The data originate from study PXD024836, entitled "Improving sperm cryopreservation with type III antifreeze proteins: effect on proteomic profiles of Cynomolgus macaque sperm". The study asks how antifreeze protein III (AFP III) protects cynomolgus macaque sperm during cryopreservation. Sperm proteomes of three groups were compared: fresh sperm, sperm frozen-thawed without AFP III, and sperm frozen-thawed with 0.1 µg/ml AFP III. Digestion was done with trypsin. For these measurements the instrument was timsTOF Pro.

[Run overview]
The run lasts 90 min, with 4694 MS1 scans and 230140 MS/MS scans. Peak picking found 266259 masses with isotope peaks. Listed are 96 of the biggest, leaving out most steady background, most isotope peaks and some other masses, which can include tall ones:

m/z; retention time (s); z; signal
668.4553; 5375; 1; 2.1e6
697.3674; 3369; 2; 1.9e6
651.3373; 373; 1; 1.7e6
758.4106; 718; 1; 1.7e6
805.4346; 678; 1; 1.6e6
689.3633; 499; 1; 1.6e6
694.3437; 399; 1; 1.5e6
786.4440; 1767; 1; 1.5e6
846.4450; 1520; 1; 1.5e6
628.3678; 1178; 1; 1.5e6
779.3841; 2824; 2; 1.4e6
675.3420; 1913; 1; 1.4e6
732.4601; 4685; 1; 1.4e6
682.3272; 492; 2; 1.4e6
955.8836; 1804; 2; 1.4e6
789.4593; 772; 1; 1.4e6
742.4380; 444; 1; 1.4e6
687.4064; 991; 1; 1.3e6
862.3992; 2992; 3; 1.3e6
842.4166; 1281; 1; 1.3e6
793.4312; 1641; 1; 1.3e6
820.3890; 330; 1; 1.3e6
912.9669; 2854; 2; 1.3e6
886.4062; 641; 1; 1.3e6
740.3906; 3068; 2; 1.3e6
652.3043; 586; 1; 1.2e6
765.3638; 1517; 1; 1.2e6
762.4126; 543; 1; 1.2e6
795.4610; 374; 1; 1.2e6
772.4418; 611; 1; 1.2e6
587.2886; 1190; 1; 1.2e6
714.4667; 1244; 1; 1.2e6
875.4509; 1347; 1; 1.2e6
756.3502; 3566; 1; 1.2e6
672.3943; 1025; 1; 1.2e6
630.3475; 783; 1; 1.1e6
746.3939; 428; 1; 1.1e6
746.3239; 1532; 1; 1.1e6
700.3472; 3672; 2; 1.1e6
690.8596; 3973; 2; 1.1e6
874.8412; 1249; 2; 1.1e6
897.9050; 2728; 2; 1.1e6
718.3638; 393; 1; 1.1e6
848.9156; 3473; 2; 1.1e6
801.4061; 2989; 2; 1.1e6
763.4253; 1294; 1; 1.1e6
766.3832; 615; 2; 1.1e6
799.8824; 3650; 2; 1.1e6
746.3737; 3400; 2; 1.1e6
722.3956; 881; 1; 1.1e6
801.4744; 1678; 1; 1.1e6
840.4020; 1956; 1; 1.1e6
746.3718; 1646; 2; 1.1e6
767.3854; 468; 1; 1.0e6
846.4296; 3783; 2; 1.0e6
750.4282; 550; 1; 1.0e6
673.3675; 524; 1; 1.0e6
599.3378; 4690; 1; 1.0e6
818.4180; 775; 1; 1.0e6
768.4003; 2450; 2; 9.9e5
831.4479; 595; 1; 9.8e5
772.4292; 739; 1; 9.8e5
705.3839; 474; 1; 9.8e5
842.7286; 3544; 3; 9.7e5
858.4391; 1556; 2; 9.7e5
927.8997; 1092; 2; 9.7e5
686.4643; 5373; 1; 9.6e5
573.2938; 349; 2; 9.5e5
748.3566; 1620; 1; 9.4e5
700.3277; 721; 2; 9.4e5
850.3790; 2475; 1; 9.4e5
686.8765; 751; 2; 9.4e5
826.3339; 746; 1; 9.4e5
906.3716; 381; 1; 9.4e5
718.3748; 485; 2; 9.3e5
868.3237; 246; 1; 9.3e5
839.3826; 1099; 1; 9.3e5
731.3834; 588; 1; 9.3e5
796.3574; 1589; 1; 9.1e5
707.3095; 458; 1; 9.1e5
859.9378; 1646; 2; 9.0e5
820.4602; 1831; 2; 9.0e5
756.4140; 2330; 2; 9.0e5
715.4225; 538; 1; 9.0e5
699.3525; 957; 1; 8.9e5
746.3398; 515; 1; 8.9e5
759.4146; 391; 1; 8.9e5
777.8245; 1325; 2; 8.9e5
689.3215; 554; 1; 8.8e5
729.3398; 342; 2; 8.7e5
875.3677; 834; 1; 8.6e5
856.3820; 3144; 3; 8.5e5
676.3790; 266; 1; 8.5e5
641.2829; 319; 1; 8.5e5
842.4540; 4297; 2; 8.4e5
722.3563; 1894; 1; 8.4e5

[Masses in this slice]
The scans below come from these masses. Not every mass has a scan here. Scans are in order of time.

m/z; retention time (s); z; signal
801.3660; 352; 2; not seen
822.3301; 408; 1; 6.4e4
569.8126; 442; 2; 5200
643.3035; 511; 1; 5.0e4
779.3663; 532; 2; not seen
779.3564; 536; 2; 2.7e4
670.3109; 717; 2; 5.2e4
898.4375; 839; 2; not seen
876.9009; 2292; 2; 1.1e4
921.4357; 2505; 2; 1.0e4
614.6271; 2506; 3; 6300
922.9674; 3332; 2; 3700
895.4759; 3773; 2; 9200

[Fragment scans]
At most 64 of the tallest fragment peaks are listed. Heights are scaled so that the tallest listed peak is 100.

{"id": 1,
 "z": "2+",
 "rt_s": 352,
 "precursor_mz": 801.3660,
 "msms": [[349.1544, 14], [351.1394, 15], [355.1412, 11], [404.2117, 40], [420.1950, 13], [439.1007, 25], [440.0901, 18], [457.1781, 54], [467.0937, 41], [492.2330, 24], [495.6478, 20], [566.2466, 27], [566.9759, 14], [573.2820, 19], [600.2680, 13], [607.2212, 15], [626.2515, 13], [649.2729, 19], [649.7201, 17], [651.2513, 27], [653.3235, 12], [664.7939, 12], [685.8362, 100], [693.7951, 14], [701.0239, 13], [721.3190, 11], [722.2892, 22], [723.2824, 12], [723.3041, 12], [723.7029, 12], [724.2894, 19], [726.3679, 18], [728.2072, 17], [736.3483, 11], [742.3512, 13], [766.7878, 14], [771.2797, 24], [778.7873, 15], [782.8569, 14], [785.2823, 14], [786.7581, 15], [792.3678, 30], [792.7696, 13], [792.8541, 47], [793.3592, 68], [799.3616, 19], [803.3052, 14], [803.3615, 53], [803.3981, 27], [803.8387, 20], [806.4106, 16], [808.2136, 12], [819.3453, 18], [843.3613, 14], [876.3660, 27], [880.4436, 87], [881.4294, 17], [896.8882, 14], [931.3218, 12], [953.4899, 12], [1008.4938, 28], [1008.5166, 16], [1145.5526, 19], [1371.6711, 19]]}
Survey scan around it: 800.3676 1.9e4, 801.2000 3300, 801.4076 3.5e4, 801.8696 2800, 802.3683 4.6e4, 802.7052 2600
Peak labels: y15^2 685.8362, y10 880.4436, precursor-NH3^2 iso1 793.3592, b4 457.1781, precursor-NH3^2 792.8541, y4 404.2117, precursor-H2O^2 792.3678, y12 1008.4938, b9 876.3660, b6 651.2513, b7 722.2892, y13 1145.5526, y13^2 573.2820, b8 819.3453, y8 726.3679, internal PQHG 420.1950
Peptide call: C(cam)APQHGAPGPGPADAAK
Estimated confidence: likely

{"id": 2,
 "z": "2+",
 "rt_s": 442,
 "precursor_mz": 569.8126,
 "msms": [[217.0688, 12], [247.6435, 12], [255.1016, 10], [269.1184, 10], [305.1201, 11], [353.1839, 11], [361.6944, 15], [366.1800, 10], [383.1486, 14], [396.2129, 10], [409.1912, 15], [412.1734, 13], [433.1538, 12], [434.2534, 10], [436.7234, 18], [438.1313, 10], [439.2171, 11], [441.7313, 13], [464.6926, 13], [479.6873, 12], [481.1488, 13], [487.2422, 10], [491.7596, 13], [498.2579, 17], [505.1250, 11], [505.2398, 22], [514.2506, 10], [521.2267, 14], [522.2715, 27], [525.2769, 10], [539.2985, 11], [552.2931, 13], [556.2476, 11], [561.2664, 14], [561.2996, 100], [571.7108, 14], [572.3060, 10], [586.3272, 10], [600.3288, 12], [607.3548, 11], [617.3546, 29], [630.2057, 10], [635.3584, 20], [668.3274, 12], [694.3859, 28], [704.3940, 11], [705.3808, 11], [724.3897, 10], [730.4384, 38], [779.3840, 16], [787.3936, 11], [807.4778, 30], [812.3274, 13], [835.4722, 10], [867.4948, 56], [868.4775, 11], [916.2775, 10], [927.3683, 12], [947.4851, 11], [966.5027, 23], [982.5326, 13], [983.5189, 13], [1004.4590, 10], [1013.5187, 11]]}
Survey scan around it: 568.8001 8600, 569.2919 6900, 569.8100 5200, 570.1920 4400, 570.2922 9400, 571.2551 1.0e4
Peak labels: precursor-NH3^2 561.2996, y7 867.4948, y6 730.4384, a7 807.4778, y5 617.3546, b4 522.2715, b4-NH3 505.2398, b5 635.3584, b3 409.1912, b6^2 361.6944, y8 982.5326, y8^2 491.7596, y5-NH3 600.3288, b8-NH3 947.4851, b6-NH3^2 353.1839, y7^2 434.2534, b2-NH3 255.1016, y4-NH3 487.2422, b7 835.4722
Peptide call: RDHIISIER
Estimated confidence: confident

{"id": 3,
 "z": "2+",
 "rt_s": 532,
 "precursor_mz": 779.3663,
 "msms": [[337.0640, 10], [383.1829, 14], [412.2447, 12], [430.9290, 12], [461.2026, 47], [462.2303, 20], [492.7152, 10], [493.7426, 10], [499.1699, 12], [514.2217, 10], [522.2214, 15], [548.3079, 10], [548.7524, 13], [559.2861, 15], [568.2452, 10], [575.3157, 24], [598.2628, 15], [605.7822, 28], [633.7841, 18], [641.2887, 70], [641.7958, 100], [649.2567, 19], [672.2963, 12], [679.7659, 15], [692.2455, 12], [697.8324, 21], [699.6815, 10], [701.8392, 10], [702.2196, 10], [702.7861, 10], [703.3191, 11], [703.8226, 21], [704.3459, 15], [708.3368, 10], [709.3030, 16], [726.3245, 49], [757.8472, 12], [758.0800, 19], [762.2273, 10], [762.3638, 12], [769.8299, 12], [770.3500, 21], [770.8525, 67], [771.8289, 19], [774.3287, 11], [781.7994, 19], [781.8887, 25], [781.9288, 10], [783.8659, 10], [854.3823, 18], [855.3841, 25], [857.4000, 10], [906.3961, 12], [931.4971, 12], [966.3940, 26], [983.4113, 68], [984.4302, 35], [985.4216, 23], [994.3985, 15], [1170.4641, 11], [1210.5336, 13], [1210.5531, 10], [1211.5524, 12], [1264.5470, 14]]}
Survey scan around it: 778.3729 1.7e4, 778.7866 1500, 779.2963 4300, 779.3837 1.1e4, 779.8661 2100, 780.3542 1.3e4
Peak labels: y12^2 iso1 641.7958, y12^2 641.2887, y9 983.4113, precursor-NH3^2 770.8525, y7 726.3245, y5 461.2026, y11^2 605.7822, y9-NH3 966.3940, b5 575.3157, precursor-H2O^2 770.3500, y13^2 697.8324, b4 462.2303, y8 854.3823, y7-NH3 709.3030, b6 704.3459, y6 598.2628, y12-NH3 1264.5470, y10^2 548.7524, y11 iso1 1211.5524, y11 1210.5531
Peptide call: YLANIEQQHGN(deam)GGR
Estimated confidence: probable

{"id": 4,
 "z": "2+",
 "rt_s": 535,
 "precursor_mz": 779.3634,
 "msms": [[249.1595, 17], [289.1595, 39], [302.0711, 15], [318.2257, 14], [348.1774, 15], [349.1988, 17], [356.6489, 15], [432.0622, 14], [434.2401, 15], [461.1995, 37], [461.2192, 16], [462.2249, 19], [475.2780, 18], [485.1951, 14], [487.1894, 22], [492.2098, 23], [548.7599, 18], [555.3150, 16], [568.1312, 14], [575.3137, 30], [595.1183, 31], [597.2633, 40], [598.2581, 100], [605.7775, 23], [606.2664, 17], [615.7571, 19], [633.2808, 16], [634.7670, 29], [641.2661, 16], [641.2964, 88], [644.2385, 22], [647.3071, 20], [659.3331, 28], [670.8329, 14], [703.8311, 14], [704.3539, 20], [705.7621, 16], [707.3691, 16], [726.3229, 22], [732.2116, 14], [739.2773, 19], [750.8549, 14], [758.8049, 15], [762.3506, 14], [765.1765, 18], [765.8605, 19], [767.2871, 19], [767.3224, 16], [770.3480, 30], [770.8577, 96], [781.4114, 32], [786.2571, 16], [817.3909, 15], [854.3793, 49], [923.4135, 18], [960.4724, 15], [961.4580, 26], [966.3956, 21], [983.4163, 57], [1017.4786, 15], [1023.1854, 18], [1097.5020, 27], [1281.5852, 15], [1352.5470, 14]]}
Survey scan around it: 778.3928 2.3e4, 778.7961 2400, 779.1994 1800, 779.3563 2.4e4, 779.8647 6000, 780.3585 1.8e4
Same precursor as scan 3 and at about the same time. The peaks in common include scan 3's b6, y6, y7, y8, y9, y10^2, y11^2 and y12^2.
Peak labels: y6 598.2581, precursor-NH3^2 770.8577, y12^2 641.2964, y9 983.4163, y8 854.3793, y11-NH3^2 597.2633, y3 289.1595, b5 575.3137, y11^2 605.7775, y9^2 492.2098, y7 726.3229, y9-NH3 966.3956, b6 704.3539, y10^2 548.7599, a2 249.1595, b8 960.4724, y12 1281.5852
Peptide call: YLANIEQQHGN(deam)GGR
Estimated confidence: confident

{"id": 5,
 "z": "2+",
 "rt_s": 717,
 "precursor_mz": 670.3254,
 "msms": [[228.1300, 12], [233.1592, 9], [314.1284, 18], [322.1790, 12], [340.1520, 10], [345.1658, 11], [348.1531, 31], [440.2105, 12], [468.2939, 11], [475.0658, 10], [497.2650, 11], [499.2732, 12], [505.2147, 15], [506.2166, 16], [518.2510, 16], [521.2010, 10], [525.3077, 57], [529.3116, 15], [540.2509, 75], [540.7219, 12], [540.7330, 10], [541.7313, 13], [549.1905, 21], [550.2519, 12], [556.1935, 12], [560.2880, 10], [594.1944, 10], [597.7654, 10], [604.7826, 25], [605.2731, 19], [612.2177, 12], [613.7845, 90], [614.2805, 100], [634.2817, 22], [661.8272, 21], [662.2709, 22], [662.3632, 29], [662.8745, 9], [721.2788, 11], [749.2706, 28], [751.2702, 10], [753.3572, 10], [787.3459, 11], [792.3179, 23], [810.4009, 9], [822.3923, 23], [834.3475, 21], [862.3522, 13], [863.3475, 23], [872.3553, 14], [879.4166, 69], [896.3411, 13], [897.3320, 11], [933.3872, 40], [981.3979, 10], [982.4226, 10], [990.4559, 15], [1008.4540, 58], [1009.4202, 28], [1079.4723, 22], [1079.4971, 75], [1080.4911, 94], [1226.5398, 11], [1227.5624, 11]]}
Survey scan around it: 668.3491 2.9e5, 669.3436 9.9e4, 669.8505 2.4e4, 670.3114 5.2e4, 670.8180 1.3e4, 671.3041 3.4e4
Peak labels: y11^2 iso1 614.2805, y10 iso1 1080.4911, y11^2 613.7845, y10^2 540.2509, y10 1079.4971, y8 879.4166, y9 1008.4540, y5 525.3077, internal FAE 348.1531, y6 662.3632, b9 1009.4202, y11-H2O^2 604.7826, y7 822.3923, y11-NH3^2 605.2731, b5 518.2510, y9-H2O 990.4559, b9^2 505.2147, b8 872.3553, y8^2 440.2105, y4 468.2939, a2 233.1592
Peptide call: IFAEGC(cam)HGHLAK
Estimated confidence: confident

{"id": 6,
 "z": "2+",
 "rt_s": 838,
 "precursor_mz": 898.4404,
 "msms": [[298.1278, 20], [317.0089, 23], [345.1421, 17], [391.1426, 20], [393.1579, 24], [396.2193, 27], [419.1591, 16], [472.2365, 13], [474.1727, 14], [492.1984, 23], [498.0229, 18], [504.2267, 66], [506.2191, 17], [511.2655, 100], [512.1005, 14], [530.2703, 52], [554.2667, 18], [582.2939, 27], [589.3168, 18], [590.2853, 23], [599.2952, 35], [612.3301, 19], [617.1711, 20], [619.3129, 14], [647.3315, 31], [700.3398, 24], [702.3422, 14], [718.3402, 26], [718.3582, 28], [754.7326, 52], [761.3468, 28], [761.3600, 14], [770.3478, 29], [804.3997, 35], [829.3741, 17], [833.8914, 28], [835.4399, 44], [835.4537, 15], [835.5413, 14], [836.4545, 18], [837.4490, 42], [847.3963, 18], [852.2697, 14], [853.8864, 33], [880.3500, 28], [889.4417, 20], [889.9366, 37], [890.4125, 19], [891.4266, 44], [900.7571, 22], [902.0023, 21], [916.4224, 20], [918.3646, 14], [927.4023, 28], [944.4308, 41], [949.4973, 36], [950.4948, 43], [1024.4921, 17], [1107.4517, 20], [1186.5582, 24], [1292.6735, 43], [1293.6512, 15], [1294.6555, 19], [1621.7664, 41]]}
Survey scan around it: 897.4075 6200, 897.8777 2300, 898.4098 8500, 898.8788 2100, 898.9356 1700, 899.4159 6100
Peak labels: y4 511.2655, b5 504.2267, y8 iso1 950.4948, y11 1292.6735, b15 1621.7664, b9-NH3 944.4308, precursor-NH3^2 889.9366, y8 949.4973, y14^2 804.3997, b6-H2O 599.2952, b7 718.3582, internal PQVA 396.2193, b11 1186.5582, b7-H2O 700.3398, y10^2 590.2853, precursor-H2O^2 889.4417, b4 391.1426, b8 847.3963, b8-H2O 829.3741, y7 835.4537
Peptide call: STSDLLTENPQVAQHR
Estimated confidence: confident

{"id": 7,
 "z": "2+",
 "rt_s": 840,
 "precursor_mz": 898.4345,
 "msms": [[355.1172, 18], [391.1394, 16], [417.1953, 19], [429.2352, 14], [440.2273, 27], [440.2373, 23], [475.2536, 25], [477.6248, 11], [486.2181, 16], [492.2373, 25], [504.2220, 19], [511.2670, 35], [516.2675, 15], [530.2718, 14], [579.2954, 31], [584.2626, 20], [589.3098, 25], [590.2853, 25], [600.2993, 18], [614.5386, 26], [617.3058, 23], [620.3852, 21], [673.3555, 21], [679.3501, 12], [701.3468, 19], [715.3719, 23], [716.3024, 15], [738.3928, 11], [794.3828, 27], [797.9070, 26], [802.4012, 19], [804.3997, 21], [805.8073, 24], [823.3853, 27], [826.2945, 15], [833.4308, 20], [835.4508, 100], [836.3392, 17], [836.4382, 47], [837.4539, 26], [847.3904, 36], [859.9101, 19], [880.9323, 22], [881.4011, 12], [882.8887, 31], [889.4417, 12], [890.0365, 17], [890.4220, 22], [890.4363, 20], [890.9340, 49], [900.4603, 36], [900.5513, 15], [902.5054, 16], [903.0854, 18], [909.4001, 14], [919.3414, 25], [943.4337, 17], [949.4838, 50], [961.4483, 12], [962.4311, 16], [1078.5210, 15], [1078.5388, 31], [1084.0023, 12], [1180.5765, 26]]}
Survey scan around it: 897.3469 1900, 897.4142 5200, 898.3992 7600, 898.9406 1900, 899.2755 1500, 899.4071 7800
The same precursor as scan 6 and at about the same time. Shared peaks include scan 6's b4, b5, b8, y4, y7, y8, y10^2 and y14^2.
Peak labels: y7 835.4508, y8 949.4838, b8 847.3904, y4 511.2670, y9 1078.5388, a6 589.3098, y10^2 590.2853, y8^2 475.2536, y3 440.2373, b6 617.3058, y14^2 804.3997, internal TSDL 417.1953, b5 504.2220, b9-H2O 943.4337, b5-H2O 486.2181, b4 391.1394, b9 961.4483, precursor-H2O^2 889.4417, y6 738.3928
Peptide call: STSDLLTENPQVAQHR
Estimated confidence: confident

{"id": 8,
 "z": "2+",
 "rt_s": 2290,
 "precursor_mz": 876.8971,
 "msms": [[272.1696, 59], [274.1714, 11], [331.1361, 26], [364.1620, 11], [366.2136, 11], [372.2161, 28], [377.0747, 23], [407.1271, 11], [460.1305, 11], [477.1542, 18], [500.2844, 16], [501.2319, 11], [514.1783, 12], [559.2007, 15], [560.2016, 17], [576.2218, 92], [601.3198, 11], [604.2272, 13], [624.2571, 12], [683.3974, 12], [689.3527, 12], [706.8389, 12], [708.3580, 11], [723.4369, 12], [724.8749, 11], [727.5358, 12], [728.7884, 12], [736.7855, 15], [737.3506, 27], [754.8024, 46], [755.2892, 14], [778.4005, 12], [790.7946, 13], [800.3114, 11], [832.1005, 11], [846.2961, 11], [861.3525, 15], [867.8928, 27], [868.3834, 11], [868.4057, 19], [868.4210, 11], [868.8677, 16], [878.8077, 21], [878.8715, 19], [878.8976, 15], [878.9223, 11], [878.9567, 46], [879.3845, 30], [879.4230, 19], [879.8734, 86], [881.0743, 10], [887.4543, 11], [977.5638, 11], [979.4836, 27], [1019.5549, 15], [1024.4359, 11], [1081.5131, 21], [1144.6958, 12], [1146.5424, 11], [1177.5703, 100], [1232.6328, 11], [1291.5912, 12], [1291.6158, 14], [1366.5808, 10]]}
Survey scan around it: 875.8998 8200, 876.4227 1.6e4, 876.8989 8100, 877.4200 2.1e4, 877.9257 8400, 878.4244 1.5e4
Peak labels: y11 1177.5703, b5 576.2218, y2 272.1696, precursor-H2O^2 867.8928, y9 979.4836, b3 331.1361, internal AC(cam)MN 477.1542, y4 500.2844, b5-NH3 559.2007, b8 861.3525, y12 1291.6158, y5 601.3198, precursor-NH3^2 868.3834, b13 1366.5808
Peptide call: VAC(cam)MNPTSGSFTIDPR
Estimated confidence: probable

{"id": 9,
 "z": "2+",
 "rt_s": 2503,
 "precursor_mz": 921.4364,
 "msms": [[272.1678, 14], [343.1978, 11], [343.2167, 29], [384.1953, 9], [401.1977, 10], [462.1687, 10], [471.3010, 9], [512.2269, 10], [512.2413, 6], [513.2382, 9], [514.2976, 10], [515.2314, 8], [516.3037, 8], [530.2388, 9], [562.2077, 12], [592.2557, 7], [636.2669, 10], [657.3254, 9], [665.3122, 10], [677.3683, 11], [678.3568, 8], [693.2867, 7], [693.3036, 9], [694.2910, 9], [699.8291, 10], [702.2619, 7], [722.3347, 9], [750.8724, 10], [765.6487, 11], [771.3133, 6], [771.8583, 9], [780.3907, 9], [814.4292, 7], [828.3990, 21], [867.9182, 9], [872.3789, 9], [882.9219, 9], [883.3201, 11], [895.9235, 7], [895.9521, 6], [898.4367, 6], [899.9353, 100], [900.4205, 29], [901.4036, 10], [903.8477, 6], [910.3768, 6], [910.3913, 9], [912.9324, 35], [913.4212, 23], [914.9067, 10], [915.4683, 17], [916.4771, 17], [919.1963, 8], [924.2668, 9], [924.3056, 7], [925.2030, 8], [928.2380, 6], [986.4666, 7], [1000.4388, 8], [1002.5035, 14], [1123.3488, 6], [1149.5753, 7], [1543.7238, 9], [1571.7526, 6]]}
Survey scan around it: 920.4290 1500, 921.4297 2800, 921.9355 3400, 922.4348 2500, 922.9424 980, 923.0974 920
Peak labels: precursor-NH3^2 912.9324, y13^2 828.3990, y7 iso1 916.4771, y7 915.4683, y2 272.1678, y8 1002.5035, y3 343.1978, y5 677.3683, y4 514.2976, b4 401.1977, y12^2 771.8583, b5 530.2388, b6 693.3036, y6 814.4292, y9 1149.5753, y7-NH3 898.4367, b5-H2O 512.2413
Peptide call: ADLTEYFSTHYK(carb)APR
Estimated confidence: probable

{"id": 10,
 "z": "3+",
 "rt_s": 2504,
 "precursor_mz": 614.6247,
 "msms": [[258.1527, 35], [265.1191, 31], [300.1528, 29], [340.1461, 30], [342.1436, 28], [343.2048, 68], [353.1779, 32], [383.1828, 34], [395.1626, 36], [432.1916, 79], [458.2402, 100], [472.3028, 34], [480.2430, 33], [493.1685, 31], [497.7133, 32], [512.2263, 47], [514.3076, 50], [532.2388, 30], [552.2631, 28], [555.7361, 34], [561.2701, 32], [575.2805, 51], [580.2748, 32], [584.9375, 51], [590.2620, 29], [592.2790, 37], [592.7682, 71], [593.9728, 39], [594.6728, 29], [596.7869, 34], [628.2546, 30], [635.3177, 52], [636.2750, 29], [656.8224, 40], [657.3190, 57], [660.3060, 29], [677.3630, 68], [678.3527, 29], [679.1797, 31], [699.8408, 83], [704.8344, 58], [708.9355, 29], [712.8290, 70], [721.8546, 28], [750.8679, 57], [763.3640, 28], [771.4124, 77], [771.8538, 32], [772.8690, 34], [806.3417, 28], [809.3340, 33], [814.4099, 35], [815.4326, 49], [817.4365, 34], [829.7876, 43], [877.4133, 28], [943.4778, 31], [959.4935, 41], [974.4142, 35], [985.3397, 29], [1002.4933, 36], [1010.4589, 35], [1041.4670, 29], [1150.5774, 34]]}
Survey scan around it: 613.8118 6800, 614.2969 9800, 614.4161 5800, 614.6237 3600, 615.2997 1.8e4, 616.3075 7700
Same neutral mass as scan 9, in a different charge state and at about the same time. The peaks in common include scan 9's y3, y4, y5, y8 and y12^2.
Peak labels: y7^2 458.2402, y11-NH3^2 712.8290, y3 343.2048, y5 677.3630, y10^2 iso1 657.3190, y9^2 575.2805, y4 514.3076, b5-H2O 512.2263, y10^2 656.8224, y8 1002.4933, y6 814.4099, b9-H2O 1010.4589, b4-H2O 383.1828, y12^2 771.8538, b3 300.1528, y14-NH3^2 877.4133, y12-NH3^2 763.3640
Peptide call: ADLTEYFSTHYK(carb)APR
Estimated confidence: probable

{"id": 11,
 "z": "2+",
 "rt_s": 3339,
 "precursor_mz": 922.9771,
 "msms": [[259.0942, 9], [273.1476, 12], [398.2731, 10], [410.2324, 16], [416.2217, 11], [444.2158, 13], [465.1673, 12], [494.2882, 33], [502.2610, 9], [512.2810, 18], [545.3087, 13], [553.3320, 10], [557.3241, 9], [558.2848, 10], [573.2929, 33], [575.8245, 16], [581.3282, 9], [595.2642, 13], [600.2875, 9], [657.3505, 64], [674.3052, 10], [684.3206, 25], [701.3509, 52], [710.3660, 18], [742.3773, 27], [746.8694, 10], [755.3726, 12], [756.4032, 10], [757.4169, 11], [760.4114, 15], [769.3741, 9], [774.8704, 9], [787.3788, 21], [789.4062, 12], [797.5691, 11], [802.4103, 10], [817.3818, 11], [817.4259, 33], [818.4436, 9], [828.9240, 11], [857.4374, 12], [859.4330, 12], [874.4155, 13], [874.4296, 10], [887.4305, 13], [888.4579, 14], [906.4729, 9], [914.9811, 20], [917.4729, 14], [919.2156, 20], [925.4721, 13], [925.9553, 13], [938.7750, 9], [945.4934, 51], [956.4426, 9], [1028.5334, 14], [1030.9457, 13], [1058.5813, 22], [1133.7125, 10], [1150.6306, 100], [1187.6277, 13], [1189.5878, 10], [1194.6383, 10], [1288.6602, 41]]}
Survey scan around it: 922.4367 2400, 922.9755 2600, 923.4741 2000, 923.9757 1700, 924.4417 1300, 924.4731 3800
Peak labels: y14-H2O^2 701.3509, y10 945.4934, y13 1288.6602, y8 817.4259, y11 1058.5813, b8 787.3788, y14^2 710.3660, y7 760.4114, y9 888.4579, b11 1028.5334, y12 1187.6277, y18-H2O^2 857.4374, y17-H2O^2 828.9240, y16^2 802.4103, b8-H2O 769.3741
Peptide call: IGAIAMTELGAGSDLQGIK
Estimated confidence: probable

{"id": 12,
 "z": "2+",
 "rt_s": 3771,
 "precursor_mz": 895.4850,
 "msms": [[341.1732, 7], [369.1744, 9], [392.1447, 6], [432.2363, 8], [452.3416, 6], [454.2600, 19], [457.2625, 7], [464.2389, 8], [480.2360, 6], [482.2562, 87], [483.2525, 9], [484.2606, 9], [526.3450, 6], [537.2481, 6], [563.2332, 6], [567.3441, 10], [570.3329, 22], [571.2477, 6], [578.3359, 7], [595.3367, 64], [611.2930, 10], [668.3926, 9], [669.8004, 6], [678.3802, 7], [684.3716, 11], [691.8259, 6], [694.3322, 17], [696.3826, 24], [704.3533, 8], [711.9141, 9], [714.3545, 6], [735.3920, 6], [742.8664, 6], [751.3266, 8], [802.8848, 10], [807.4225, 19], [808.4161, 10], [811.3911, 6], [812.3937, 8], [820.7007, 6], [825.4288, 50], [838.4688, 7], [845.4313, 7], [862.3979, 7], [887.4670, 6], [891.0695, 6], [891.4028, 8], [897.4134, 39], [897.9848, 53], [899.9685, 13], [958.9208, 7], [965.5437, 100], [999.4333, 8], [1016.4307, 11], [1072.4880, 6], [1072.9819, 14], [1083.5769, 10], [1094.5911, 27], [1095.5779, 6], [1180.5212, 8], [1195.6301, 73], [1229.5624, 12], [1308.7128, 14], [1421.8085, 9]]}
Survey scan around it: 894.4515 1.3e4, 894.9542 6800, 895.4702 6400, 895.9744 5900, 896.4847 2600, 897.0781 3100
Peak labels: y9 965.5437, b5 482.2562, y11 1195.6301, b6 595.3367, b8 825.4288, y10 1094.5911, b7 696.3826, y5 570.3329, a5 454.2600, b8-H2O 807.4225, y12 1308.7128, y6 684.3716, a6 567.3441, a7 668.3926, b4 369.1744, y13 1421.8085, b5-H2O 464.2389, b7-H2O 678.3802, internal LITE 457.2625
Peptide call: DGPVLITEPALNPLANR
Estimated confidence: probable

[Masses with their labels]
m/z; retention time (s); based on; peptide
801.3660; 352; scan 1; C(cam)APQHGAPGPGPADAAK (uncertain)
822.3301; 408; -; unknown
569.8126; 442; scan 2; RDHIISIER
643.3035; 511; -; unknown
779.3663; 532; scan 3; YLANIEQQHGN(deam)GGR
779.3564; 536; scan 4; YLANIEQQHGN(deam)GGR
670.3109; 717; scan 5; IFAEGC(cam)HGHLAK
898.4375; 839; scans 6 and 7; STSDLLTENPQVAQHR
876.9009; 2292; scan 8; VAC(cam)MNPTSGSFTIDPR
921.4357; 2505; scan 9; ADLTEYFSTHYK(carb)APR
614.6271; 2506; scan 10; ADLTEYFSTHYK(carb)APR
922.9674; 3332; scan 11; IGAIAMTELGAGSDLQGIK
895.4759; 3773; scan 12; DGPVLITEPALNPLANR